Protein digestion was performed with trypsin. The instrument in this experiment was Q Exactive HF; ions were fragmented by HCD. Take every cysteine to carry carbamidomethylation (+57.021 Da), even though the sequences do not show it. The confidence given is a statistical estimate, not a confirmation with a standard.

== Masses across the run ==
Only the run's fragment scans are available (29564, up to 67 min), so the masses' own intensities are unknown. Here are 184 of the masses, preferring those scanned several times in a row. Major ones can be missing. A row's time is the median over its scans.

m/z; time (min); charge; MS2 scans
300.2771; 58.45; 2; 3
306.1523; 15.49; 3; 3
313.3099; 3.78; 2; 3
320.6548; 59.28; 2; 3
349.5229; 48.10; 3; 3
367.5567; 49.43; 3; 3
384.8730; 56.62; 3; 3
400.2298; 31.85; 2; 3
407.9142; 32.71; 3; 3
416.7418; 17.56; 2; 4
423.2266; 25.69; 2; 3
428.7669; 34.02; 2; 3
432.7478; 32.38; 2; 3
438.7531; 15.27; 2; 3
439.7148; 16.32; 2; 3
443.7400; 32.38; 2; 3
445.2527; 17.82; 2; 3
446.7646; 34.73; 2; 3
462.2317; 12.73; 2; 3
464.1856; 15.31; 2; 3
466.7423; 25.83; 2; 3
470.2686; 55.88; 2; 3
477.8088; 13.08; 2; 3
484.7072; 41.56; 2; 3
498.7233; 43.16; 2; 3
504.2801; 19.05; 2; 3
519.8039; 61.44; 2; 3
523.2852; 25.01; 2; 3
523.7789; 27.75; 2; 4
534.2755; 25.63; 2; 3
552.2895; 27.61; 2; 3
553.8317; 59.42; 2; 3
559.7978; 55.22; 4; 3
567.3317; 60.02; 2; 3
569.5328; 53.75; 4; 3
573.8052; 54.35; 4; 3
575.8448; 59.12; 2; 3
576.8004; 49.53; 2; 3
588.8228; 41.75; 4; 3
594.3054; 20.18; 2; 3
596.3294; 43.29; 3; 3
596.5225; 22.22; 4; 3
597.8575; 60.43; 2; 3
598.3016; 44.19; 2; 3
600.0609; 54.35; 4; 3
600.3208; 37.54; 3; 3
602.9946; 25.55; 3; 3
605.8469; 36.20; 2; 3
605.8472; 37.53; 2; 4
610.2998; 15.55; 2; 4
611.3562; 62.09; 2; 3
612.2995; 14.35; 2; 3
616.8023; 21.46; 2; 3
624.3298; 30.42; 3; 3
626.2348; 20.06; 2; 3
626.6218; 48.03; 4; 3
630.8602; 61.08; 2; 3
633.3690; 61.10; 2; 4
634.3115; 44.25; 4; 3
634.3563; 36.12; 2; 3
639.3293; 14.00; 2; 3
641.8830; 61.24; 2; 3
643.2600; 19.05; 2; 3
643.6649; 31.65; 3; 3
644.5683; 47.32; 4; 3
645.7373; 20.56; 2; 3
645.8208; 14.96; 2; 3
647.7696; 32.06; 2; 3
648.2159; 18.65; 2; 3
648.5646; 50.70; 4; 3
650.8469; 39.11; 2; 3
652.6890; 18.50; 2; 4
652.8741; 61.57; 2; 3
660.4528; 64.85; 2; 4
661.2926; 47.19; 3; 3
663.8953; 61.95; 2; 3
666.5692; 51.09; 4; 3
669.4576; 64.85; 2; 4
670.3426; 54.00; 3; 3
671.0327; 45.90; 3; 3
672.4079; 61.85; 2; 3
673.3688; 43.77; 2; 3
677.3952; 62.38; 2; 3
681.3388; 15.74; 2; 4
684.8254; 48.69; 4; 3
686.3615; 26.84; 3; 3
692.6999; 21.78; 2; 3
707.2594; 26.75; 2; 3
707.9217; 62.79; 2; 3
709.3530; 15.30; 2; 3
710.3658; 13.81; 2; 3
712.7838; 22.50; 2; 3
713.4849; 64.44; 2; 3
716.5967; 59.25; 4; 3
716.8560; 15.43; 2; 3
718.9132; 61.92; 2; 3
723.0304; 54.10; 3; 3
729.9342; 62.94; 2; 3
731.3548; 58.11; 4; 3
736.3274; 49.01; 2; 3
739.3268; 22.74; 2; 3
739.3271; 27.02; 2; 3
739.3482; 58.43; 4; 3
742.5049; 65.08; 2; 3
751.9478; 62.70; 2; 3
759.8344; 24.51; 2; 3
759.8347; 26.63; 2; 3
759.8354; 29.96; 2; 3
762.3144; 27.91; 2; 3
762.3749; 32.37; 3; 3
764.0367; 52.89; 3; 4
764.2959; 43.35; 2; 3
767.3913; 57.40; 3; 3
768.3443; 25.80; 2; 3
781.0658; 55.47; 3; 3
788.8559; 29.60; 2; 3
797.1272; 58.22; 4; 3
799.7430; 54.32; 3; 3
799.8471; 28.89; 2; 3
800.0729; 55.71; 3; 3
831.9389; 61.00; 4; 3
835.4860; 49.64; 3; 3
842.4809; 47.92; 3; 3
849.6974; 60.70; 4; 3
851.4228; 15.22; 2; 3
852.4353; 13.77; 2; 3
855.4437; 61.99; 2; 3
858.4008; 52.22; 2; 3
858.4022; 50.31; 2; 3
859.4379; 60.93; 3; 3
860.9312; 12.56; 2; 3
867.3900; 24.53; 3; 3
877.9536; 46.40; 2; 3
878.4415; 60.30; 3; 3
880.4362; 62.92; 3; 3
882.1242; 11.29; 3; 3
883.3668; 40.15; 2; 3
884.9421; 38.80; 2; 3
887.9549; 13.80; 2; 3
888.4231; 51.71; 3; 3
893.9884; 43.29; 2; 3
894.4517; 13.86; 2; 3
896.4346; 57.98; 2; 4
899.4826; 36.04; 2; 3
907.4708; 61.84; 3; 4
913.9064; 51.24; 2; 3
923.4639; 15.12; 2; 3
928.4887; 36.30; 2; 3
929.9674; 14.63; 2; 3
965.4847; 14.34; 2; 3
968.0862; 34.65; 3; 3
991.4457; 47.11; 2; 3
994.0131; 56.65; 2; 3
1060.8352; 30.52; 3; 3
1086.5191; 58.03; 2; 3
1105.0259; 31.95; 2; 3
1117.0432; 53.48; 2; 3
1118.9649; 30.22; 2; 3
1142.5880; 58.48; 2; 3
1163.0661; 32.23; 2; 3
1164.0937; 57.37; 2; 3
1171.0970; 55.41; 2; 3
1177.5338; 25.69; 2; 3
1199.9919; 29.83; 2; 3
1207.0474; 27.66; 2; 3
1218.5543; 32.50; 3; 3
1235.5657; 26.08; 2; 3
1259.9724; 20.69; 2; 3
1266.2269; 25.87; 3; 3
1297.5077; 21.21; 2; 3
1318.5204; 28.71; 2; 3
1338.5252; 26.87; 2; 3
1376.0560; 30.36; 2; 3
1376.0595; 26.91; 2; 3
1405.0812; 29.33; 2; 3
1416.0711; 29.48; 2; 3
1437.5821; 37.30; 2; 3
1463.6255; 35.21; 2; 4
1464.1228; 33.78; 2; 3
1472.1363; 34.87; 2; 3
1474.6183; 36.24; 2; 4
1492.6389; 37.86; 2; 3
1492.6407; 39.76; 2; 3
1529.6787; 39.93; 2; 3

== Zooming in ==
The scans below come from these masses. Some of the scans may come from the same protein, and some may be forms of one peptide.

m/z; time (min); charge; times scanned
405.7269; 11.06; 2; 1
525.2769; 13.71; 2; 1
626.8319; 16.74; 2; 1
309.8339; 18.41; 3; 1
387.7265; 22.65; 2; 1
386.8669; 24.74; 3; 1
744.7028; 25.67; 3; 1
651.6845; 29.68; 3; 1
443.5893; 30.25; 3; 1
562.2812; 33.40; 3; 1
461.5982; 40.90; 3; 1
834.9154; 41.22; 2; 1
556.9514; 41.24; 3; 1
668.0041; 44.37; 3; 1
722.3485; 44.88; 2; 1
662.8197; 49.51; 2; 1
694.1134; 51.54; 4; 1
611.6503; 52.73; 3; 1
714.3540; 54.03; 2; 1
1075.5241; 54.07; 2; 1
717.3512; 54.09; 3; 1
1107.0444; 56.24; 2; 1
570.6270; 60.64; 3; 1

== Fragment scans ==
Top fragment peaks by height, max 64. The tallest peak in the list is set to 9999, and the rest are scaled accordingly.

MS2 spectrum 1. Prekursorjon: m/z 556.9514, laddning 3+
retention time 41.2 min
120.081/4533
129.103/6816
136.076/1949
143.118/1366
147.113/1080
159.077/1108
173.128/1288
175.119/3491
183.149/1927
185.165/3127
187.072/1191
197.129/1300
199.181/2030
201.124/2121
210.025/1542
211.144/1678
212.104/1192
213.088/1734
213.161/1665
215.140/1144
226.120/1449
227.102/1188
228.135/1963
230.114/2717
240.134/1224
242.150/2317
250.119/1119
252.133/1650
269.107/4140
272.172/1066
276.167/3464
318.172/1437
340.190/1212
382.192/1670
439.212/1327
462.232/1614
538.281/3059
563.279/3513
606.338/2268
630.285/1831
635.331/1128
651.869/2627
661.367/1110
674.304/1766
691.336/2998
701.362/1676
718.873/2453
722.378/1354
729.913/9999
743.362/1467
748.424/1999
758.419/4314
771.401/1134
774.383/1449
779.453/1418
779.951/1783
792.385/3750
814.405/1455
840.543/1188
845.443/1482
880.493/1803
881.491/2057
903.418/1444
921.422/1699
Fragment matches:
175.119  y1
276.167  y2
462.232  y4
563.279  y5
691.336  y6
792.385  y7
921.422  y8
269.107  b2
382.192  b3
439.212  b4
538.281  b5
635.331  b6
318.172  b6^2
748.424  b7
674.304  y6-NH3
774.383  y7-H2O
903.418  y8-H2O
340.190  int PLE
Peptide: MHIGVPLETQTGETR (high)

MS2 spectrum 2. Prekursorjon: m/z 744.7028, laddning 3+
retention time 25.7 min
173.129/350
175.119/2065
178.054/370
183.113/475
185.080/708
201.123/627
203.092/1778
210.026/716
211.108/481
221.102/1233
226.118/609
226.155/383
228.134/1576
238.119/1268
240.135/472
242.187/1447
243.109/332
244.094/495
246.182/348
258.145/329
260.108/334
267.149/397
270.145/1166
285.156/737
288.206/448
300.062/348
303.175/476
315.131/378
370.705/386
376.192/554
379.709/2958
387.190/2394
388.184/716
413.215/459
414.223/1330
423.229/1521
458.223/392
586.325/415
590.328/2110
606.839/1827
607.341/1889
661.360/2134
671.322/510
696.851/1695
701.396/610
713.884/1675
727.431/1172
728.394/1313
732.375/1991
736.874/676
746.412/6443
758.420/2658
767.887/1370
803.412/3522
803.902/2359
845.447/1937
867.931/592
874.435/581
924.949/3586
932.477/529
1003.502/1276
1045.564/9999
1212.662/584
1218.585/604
Fragment matches:
175.119  y1
696.851  y11^2
732.375  y12^2
767.887  y13^2
803.412  y14^2
867.931  y15^2
924.949  y16^2
228.134  b2
285.156  b3
211.108  b2-NH3
267.149  b3-H2O
240.135  int AAP
270.145  int APT
315.131  int NEA
387.190  int EEK
458.223  int EEKA
Peptide: LNGVNEAAAPTDEEKAQYRR (fairly high)

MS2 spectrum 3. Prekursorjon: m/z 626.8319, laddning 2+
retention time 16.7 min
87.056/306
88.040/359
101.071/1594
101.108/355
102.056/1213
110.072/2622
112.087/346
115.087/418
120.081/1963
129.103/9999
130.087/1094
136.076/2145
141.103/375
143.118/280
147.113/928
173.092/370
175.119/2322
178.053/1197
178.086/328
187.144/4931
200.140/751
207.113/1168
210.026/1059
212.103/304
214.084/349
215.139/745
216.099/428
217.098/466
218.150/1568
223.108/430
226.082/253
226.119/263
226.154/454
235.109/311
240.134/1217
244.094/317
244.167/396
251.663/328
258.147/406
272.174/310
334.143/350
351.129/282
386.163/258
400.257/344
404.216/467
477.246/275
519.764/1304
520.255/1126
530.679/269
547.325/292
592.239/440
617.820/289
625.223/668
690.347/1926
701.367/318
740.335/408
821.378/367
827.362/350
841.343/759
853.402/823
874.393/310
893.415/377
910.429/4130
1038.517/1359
Fragment matches:
147.113  y1
218.150  y2
404.216  y4
690.347  y8
853.402  y9
910.429  y10
1038.517  y11
519.764  y11^2
215.139  b2
400.257  b4
129.103  y1-H2O
130.087  y1-NH3
200.140  y2-H2O
893.415  y10-NH3
187.144  a2
617.820  prec-H2O^2
216.099  int GTG
101.108  imm. K
102.056  imm. E
136.076  imm. Y
Peptide: TIKGYGTGAGEAK (high)

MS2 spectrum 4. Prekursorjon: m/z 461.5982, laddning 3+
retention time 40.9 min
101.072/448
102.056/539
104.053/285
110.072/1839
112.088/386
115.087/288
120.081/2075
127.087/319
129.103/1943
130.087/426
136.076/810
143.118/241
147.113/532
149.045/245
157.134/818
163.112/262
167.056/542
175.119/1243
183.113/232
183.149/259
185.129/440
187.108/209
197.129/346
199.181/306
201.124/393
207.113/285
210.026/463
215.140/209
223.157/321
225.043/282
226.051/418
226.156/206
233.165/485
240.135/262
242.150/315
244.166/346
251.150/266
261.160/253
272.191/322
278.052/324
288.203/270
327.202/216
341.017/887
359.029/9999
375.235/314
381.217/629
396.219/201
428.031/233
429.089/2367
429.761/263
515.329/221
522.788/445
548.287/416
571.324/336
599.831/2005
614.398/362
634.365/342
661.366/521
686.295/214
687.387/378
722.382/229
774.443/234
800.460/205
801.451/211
Fragment matches:
175.119  y1
288.203  y2
272.191  y4^2
429.761  y7^2
522.788  y9^2
571.324  y10^2
381.217  y10^3
599.831  y11^2
185.129  b2
242.150  b3
396.219  b5
548.287  b11^2
157.134  a2
102.056  imm. E
112.088  imm. R-NH3
Peptide: ALGPGELSDRVLR (high)

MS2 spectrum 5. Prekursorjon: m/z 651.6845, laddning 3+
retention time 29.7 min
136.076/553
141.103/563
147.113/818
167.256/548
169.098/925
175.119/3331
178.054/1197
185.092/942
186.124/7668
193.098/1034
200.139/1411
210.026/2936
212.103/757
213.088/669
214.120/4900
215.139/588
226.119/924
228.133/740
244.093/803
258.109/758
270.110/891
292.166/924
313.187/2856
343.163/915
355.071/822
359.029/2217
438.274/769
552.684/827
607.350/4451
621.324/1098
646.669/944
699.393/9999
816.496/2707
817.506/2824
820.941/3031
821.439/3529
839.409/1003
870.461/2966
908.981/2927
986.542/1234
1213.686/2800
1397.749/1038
Fragment matches:
175.119  y1
816.496  y7
1213.686  y11
607.350  y11^2
699.393  y13^2
820.941  y16^2
870.461  y17^2
214.120  b2
313.187  b3
200.139  y3-NH3^2
186.124  a2
185.092  int PS
213.088  int DP
215.139  int TL
228.133  int VAG
244.093  int AGD
270.110  int GDP
343.163  int VAGD
817.506  y7 iso1
821.439  y16^2 iso1
Peptide: NVVAGDPSPDGKGTLEIKR (fairly high)

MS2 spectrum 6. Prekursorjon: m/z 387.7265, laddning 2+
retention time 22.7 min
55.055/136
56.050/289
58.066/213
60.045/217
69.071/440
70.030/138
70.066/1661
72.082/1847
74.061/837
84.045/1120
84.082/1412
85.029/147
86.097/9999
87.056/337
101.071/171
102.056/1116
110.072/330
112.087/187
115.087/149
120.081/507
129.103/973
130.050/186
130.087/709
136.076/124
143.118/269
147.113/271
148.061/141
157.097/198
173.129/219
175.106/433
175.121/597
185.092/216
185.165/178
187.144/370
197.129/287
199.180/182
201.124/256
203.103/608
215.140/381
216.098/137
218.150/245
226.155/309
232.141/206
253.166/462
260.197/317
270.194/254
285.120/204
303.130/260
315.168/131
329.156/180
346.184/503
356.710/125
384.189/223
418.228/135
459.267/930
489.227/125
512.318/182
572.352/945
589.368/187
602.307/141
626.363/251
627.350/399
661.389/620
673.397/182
Fragment matches:
175.121  y1
232.141  y2
346.184  y3
459.267  y4
572.352  y5
673.397  y6
203.103  b2
329.156  y3-NH3
185.092  b2-H2O
74.061  a1
175.106  a2
187.144  int TI-CO
197.129  int TI-H2O
215.140  int TI
86.097  imm. L/I
87.056  imm. N
112.087  imm. R-NH3
Peptide: TTILNGR (high)

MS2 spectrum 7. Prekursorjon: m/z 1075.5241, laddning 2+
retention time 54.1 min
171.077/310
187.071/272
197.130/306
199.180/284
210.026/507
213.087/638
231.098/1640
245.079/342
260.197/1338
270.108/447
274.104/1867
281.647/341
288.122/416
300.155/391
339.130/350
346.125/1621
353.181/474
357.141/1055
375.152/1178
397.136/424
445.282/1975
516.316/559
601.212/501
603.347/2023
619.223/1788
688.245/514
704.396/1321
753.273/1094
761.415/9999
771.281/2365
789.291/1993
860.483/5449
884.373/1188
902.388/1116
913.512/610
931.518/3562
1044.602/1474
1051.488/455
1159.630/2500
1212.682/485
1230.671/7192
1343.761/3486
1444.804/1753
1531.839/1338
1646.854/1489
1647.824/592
Fragment matches:
260.197  y2
445.282  y4
516.316  y5
603.347  y6
704.396  y7
761.415  y8
860.483  y9
931.518  y10
1044.602  y11
1159.630  y12
1230.671  y13
1343.761  y14
1444.804  y15
1531.839  y16
1646.854  y17
274.104  b3
375.152  b4
619.223  b6
913.512  y10-H2O
357.141  b4-H2O
601.212  b6-H2O
688.245  b7-H2O
789.291  b8-H2O
902.388  b9-H2O
187.071  int GE
213.087  int ET-H2O
231.098  int ET
245.079  int ED
270.108  int GET-H2O
288.122  int GET
300.155  int IAD
346.125  int TED
Peptide: SGETEDSTIADLAVGTSAGQIK (high)

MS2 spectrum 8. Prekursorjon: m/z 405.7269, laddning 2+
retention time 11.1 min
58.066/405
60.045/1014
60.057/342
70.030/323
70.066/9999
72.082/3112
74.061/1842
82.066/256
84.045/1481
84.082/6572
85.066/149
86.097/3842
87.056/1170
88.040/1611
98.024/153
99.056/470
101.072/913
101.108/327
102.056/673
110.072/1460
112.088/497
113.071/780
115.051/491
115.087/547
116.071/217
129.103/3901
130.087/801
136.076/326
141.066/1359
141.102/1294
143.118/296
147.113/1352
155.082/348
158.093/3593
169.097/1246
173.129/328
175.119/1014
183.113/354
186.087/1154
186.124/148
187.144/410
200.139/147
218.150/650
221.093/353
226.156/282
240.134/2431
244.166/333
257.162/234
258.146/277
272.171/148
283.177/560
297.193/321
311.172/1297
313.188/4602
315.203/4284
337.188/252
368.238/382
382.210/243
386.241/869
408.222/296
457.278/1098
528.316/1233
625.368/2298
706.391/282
Fragment matches:
147.113  y1
218.150  y2
315.203  y3
386.241  y4
457.278  y5
528.316  y6
625.368  y7
313.188  y7^2
186.087  b2
129.103  y1-H2O
130.087  y1-NH3
200.139  y2-H2O
297.193  y3-H2O
87.056  a1
158.093  a2
141.102  int AP-CO
169.097  int AP
240.134  int APA
311.172  int APAA
408.222  int PAAAP
70.066  imm. P
84.082  imm. K-NH3
101.108  imm. K
Peptide: NAPAAAPAK (high)

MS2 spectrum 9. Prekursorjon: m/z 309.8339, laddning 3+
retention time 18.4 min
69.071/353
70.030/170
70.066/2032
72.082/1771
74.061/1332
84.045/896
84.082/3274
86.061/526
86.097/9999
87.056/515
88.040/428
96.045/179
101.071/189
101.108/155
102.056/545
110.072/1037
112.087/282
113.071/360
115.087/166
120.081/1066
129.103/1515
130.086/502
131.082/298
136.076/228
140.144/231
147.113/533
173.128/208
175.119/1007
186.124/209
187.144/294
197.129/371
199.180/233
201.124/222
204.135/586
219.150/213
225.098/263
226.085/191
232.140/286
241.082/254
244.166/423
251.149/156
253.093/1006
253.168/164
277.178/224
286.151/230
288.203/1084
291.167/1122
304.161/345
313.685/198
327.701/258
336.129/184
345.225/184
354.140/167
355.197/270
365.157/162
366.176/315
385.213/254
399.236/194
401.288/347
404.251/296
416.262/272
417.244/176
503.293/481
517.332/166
Fragment matches:
147.113  y1
74.061  y1^2
204.135  y2
291.167  y3
404.251  y4
517.332  y5
327.701  y6^2
385.213  y7^2
129.103  y1-H2O
130.086  y1-NH3
186.124  y2-H2O
131.082  a2
304.161  prec-NH3^3
173.128  int LS-CO
201.124  int LS
225.098  int DH-CO
251.149  int HL
253.093  int DH
336.129  int TDH-H2O
354.140  int TDH
366.176  int DHL
84.082  imm. K-NH3
86.097  imm. L/I
88.040  imm. D
101.108  imm. K
110.072  imm. H
Peptide: GTDHLLSGK (high)

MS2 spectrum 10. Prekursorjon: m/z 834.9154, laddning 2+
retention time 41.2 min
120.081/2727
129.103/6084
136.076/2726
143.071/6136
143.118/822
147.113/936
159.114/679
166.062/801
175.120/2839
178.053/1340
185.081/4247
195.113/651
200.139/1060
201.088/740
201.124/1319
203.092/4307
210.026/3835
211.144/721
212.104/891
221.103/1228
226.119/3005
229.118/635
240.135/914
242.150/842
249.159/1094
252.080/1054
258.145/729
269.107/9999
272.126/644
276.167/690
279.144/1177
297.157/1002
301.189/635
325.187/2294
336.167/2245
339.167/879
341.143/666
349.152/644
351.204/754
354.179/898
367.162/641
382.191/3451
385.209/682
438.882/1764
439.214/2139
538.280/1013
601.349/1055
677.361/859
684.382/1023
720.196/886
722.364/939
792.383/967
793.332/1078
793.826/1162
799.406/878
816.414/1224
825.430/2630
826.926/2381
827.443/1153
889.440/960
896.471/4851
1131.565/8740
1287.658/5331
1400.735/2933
Same neutral mass as scan 1, in a different charge state and at about the same time. The peaks in common include scan 1's b2, b3, b4, b5, y1, y2 and y7.
Fragment matches:
175.120  y1
276.167  y2
792.383  y7
1131.565  y10
1287.658  y12
1400.735  y13
269.107  b2
382.191  b3
439.214  b4
538.280  b5
Peptide: MHIGVPLETQTGETR (fairly high)

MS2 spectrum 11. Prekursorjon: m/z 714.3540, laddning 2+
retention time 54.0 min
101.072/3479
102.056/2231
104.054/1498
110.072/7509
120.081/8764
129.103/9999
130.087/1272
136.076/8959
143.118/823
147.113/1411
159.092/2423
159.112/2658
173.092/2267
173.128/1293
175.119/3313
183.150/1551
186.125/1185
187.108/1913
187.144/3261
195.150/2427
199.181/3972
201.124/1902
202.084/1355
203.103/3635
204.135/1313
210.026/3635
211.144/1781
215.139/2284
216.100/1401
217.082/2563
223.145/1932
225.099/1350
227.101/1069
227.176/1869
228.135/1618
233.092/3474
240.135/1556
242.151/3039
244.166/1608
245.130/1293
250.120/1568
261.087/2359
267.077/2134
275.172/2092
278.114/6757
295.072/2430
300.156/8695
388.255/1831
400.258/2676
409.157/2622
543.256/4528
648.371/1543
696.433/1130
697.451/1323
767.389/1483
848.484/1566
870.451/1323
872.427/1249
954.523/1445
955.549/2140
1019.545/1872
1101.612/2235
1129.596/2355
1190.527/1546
Fragment matches:
147.113  y1
275.172  y3
388.255  y4
648.371  y6
848.484  y8
1019.545  y10
278.114  b2
409.157  b3
129.103  y1-H2O
130.087  y1-NH3
201.124  y2-NH3
261.087  b2-NH3
250.120  a2
242.151  int IGA
104.054  imm. M
136.076  imm. Y
Peptide: YNMGNSLLM[Oxidation]IGAK (fairly high)

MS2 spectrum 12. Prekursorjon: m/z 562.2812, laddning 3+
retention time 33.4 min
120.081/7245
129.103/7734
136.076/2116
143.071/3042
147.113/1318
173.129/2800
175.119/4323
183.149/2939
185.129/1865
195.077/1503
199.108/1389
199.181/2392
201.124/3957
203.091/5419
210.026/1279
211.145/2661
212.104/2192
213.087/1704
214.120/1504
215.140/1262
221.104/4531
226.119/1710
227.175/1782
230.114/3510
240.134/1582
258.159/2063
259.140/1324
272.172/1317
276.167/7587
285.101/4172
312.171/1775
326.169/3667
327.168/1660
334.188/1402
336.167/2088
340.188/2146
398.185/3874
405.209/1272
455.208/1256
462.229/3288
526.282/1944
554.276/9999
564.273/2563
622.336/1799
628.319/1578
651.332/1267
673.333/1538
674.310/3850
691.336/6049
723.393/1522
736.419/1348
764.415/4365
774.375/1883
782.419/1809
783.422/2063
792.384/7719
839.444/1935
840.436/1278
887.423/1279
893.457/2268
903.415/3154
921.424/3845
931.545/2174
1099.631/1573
Against scan 1, this peptide measures about 15.99 Da heavier. The peaks in common include scan 1's y1, y2, y4, y6, y7 and y8. Shifted by that mass: that scan's b2 to 285.101, b3 to 398.185, b4 to 455.208, b5 to 554.276, b6 to 651.332.
Fragment matches:
175.119  y1
276.167  y2
405.209  y3
462.229  y4
691.336  y6
792.384  y7
921.424  y8
285.101  b2
398.185  b3
455.208  b4
554.276  b5
651.332  b6
326.169  b6^2
764.415  b7
893.457  b8
258.159  y2-H2O
259.140  y2-NH3
673.333  y6-H2O
674.310  y6-NH3
774.375  y7-H2O
903.415  y8-H2O
221.104  b2-CH4SO
334.188  b3-CH4SO
526.282  a5
736.419  a7
183.149  int PL-CO
211.145  int PL
212.104  int TQ-H2O
230.114  int TQ
340.188  int PLE
Peptide: M[Oxidation]HIGVPLETQTGETR (high)

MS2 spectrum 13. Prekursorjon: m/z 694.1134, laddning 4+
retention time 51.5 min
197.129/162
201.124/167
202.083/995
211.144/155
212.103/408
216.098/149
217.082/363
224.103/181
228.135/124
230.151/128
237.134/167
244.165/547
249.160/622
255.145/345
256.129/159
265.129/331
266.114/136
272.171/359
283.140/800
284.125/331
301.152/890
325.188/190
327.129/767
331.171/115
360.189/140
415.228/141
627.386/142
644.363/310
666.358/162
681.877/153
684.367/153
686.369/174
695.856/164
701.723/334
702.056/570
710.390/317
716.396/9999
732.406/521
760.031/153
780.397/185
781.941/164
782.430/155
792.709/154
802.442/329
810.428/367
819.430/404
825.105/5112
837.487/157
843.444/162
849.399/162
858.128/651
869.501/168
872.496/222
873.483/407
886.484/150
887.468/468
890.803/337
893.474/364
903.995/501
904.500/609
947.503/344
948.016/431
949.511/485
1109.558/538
Fragment matches:
802.442  y8
949.511  y9
681.877  y13^2
732.406  y14^2
781.941  y15^2
903.995  y17^2
947.503  y18^2
716.396  y20^3
825.105  y23^3
858.128  y24^3
202.083  b2
301.152  b3
360.189  y3-NH3
283.140  b3-H2O
284.125  b3-NH3
197.129  int VP
201.124  int VT
212.103  int PN
256.129  int GTP
327.129  int PND
904.500  y17^2 iso1
Peptide: NSVPNDPRSPFVTSGLRFGTPAVTTR (fairly high)

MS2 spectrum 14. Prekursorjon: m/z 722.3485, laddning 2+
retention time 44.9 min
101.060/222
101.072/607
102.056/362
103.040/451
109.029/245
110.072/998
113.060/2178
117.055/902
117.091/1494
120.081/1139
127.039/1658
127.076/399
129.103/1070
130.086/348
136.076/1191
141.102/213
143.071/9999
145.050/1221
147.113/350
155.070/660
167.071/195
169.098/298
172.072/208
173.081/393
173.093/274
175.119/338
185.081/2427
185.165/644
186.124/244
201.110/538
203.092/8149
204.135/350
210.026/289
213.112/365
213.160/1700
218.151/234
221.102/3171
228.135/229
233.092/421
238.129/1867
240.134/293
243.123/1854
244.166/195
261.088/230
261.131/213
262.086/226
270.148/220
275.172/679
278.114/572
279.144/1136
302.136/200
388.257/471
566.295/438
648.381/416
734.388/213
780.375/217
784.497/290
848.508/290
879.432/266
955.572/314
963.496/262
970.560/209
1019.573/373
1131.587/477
Relative to scan 11, this peptide measures about 15.99 Da heavier. Recurring here: scan 11's b2, y1, y3, y4 and y6.
Fragment matches:
147.113  y1
218.151  y2
275.172  y3
388.257  y4
648.381  y6
848.508  y8
1019.573  y10
278.114  b2
129.103  y1-H2O
130.086  y1-NH3
784.497  y8-CH4SO
261.088  b2-NH3
136.076  imm. Y
Peptide: YNM[Oxidation]GNSLLM[Oxidation]IGAK (fairly high)

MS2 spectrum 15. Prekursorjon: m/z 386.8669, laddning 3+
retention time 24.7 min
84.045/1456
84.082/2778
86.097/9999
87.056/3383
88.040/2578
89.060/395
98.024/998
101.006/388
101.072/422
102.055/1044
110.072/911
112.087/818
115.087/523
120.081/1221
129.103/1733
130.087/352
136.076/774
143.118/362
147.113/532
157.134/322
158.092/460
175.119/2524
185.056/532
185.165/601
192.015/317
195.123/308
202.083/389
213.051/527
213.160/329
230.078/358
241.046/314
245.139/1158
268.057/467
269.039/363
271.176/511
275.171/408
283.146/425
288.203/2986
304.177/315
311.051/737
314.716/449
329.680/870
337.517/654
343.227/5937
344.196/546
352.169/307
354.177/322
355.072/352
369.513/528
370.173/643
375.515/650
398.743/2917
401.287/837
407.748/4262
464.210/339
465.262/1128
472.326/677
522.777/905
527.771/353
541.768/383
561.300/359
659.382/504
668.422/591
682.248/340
Fragment matches:
175.119  y1
288.203  y2
401.287  y3
472.326  y4
314.716  y5^2
343.227  y6^2
407.748  y7^2
465.262  y8^2
522.777  y9^2
230.078  b2
158.092  y1-NH3
271.176  y2-NH3
668.422  y6-NH3
398.743  y7-H2O^2
213.051  b2-NH3
87.056  a1
202.083  a2
84.045  imm. E-H2O
86.097  imm. L/I
88.040  imm. D
102.055  imm. E
112.087  imm. R-NH3
Peptide: NDDEGRALLR (high)

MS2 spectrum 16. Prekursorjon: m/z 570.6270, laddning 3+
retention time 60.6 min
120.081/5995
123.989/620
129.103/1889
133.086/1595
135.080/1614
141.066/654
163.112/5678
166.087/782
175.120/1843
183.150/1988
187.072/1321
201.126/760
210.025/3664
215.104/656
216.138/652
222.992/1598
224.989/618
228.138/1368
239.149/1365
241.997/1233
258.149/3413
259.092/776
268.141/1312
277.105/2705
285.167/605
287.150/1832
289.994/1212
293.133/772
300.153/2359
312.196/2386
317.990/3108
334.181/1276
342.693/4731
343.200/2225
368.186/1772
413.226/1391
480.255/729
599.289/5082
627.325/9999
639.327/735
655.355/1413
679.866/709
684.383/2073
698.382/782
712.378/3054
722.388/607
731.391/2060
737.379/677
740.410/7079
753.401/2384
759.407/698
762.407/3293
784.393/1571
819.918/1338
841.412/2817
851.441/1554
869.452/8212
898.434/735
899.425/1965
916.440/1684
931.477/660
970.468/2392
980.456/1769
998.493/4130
Fragment matches:
166.087  y1
480.255  y4
627.325  y5
740.410  y6
869.452  y7
998.493  y8
698.382  y11^2
762.407  y12^2
819.918  y13^2
187.072  b2
599.289  b5
300.153  b5^2
712.378  b6
841.412  b7
970.468  b8
737.379  b12^2
722.388  y6-H2O
851.441  y7-H2O
753.401  y12-H2O^2
684.383  a6
259.092  int EE
285.167  int QR
413.226  int QRQ
120.081  imm. F
Peptide: ADQRQIEEIFRSAF (high)

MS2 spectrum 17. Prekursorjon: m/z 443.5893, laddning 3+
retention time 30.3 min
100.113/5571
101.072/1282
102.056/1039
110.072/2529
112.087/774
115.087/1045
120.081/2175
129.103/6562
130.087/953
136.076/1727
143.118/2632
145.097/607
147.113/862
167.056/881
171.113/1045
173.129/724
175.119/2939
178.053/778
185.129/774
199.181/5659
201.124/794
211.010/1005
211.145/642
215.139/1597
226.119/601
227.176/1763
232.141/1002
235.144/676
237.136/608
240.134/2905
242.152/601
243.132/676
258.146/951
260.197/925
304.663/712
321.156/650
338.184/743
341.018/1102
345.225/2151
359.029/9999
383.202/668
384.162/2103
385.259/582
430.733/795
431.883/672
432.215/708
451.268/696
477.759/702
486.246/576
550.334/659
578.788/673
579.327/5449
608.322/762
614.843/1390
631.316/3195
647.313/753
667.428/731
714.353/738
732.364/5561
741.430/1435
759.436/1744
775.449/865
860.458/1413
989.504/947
Fragment matches:
175.119  y1
345.225  y3
631.316  y7
732.364  y8
860.458  y9
430.733  y9^2
989.504  y10
227.176  b2
714.353  y8-H2O
486.246  y10-H2O^2
199.181  a2
102.056  imm. E
112.087  imm. R-NH3
Peptide: ILIEKTGGGDGLR (high)

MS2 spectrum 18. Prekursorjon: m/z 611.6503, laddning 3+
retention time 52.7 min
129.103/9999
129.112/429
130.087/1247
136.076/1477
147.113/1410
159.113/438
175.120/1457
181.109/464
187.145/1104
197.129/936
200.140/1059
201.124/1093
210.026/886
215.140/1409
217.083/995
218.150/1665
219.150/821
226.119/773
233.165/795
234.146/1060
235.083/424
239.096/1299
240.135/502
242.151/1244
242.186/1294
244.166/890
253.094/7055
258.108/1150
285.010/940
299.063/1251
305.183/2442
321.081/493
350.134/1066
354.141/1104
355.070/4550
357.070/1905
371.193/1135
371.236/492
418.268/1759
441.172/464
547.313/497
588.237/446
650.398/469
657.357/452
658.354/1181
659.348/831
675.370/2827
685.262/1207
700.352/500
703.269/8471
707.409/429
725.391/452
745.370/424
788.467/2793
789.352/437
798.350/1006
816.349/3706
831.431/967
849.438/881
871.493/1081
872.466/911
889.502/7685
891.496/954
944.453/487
Fragment matches:
147.113  y1
218.150  y2
305.183  y3
418.268  y4
547.313  y5
675.370  y6
889.502  y8
253.094  b2
354.141  b3
441.172  b4
588.237  b5
703.269  b6
816.349  b7
944.453  b8
129.103  y1-H2O
130.087  y1-NH3
200.140  y2-H2O
201.124  y2-NH3
657.357  y6-H2O
871.493  y8-H2O
872.466  y8-NH3
235.083  b2-H2O
685.262  b6-H2O
798.350  b7-H2O
187.145  int TL-CO
197.129  int TL-H2O
215.140  int TL
217.083  int DT
242.151  int LQ
242.186  int LK
258.108  int QE
350.134  int SFD
371.193  int LQE
Peptide: HDTSFDLKTLQELSAK (high)

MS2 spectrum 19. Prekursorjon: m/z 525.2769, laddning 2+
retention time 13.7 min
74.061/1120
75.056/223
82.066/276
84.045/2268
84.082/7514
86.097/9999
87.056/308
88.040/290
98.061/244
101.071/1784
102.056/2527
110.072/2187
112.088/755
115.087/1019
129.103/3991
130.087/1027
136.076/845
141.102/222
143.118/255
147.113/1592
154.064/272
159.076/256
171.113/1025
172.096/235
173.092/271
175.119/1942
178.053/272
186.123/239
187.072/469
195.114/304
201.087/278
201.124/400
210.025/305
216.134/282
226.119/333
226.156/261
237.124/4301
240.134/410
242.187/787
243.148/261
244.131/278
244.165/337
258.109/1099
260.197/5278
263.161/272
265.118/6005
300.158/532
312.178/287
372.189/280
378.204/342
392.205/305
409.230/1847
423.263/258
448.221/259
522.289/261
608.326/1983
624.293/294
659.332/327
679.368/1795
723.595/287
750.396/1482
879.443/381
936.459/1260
Fragment matches:
175.119  y1
312.178  y2
409.230  y3
608.326  y5
679.368  y6
750.396  y7
879.443  y8
936.459  y9
171.113  b2
300.158  b3
392.205  y3-NH3
624.293  b7-NH3
143.118  a2
258.109  int GEA
84.045  imm. E-H2O
86.097  imm. L/I
101.071  imm. Q
102.056  imm. E
110.072  imm. H
112.088  imm. R-NH3
Peptide: LGEAAAQPHR (high)

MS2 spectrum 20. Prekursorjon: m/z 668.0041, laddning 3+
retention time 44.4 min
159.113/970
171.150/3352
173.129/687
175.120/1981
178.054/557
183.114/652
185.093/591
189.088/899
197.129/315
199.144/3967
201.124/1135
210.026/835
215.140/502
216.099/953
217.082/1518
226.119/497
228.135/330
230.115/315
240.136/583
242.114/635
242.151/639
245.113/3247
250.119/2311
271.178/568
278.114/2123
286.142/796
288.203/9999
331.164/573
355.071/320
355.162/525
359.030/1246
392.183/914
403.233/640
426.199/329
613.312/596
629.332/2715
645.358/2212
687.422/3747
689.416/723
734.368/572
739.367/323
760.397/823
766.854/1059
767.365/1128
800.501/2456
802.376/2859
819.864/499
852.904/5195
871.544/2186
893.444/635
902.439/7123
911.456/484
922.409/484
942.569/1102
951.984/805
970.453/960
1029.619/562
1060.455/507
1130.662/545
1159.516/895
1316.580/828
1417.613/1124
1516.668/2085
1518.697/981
Fragment matches:
175.120  y1
288.203  y2
403.233  y3
645.358  y5
629.332  y11^2
766.854  y13^2
802.376  y14^2
852.904  y15^2
902.439  y16^2
951.984  y17^2
199.144  b2
271.178  y2-NH3
893.444  y16-H2O^2
613.312  b12-NH3^2
171.150  a2
173.129  int VT-CO
183.114  int VT-H2O
201.124  int VT
Peptide: VVVTACDARGNVDIEDLR (high)

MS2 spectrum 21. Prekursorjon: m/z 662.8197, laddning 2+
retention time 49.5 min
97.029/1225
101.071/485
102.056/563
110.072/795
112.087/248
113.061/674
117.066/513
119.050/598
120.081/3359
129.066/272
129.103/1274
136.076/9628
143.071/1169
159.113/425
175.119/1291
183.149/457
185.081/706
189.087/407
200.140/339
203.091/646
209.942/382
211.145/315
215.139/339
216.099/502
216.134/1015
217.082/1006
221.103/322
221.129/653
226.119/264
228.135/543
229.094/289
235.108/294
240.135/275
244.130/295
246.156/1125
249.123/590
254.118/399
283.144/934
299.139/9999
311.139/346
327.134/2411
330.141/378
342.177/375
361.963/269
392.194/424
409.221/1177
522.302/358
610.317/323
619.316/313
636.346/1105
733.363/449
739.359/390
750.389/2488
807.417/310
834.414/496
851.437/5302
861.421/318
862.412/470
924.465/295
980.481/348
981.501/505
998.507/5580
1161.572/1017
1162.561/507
Fragment matches:
175.119  y1
246.156  y2
409.221  y3
522.302  y4
636.346  y5
750.389  y6
851.437  y7
998.507  y8
1161.572  y9
327.134  b2
392.194  y3-NH3
619.316  y5-NH3
733.363  y6-NH3
834.414  y7-NH3
299.139  a2
200.140  int NL-CO
216.099  int TN
221.129  int FT-CO
228.135  int NL
229.094  int NN
235.108  int YA
249.123  int FT
283.144  int YF-CO
311.139  int YF
330.141  int TNN
342.177  int NNL
112.087  imm. R-NH3
120.081  imm. F
136.076  imm. Y
Peptide: YYFTNNLYAR (high)

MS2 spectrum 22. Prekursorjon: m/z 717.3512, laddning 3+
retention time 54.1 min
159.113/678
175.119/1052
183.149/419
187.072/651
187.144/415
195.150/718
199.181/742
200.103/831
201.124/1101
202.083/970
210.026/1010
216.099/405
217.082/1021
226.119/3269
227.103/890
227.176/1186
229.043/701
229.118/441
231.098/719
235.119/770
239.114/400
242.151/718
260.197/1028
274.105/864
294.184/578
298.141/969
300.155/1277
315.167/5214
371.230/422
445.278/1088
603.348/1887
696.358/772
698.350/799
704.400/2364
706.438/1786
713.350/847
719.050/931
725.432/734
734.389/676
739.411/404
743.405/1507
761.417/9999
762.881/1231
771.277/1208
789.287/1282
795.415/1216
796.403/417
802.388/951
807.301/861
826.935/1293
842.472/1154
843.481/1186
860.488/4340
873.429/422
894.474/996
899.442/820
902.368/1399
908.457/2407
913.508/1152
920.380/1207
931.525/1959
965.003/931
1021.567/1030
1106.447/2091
The same neutral mass as scan 7, at another charge and at about the same time. Shared peaks include that scan's b3, y2, y4, y6, y7, y8, y9 and y10.
Fragment matches:
260.197  y2
445.278  y4
603.348  y6
704.400  y7
761.417  y8
860.488  y9
931.525  y10
274.105  b3
807.301  b8
920.380  b9
1106.447  b11
371.230  y3-NH3
743.405  y8-H2O
842.472  y9-H2O
913.508  y10-H2O
789.287  b8-H2O
902.368  b9-H2O
187.072  int GE
201.124  int DL-CO
216.099  int SAG
229.118  int DL
231.098  int ET
242.151  int QI
300.155  int IAD
843.481  y9-H2O iso1
Peptide: SGETEDSTIADLAVGTSAGQIK (high)

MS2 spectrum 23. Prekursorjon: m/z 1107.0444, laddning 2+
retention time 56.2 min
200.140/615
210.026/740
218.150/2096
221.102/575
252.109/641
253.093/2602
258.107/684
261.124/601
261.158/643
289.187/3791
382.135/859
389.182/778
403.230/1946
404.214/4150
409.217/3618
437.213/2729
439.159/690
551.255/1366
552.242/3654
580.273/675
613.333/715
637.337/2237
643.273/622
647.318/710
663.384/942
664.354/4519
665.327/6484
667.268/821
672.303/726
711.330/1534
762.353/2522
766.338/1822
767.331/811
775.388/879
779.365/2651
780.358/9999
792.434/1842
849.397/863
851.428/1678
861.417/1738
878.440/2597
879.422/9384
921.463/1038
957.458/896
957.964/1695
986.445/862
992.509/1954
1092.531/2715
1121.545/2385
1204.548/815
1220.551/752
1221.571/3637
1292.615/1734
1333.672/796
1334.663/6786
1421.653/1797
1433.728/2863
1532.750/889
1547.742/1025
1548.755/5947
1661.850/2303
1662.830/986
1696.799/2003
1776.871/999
Fragment matches:
1433.728  y12
1548.755  y13
1661.850  y14
1776.871  y15
957.458  y16^2
437.213  b4
552.242  b5
665.327  b6
780.358  b7
647.318  b6-H2O
762.353  b7-H2O
957.964  y16^2 iso1
Peptide: EAVHN[Deamidated]LDPQGVTRYGDERR (low)

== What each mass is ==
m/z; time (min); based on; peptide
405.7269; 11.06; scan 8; NAPAAAPAK
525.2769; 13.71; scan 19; LGEAAAQPHR
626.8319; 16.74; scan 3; TIKGYGTGAGEAK
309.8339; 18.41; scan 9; GTDHLLSGK
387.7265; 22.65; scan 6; TTILNGR
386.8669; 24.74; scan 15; NDDEGRALLR
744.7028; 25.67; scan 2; LNGVNEAAAPTDEEKAQYRR
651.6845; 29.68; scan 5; NVVAGDPSPDGKGTLEIKR
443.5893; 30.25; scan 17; ILIEKTGGGDGLR
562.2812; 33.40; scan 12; M[Oxidation]HIGVPLETQTGETR
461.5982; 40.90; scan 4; ALGPGELSDRVLR
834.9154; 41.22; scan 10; MHIGVPLETQTGETR
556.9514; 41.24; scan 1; MHIGVPLETQTGETR
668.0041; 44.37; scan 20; VVVTACDARGNVDIEDLR
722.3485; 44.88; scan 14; YNM[Oxidation]GNSLLM[Oxidation]IGAK
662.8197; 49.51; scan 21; YYFTNNLYAR
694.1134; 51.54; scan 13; NSVPNDPRSPFVTSGLRFGTPAVTTR
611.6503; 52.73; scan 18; HDTSFDLKTLQELSAK
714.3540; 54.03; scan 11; YNMGNSLLM[Oxidation]IGAK
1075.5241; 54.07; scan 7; SGETEDSTIADLAVGTSAGQIK
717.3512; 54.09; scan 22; SGETEDSTIADLAVGTSAGQIK
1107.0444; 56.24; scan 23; EAVHN[Deamidated]LDPQGVTRYGDERR (only a guess)
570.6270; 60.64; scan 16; ADQRQIEEIFRSAF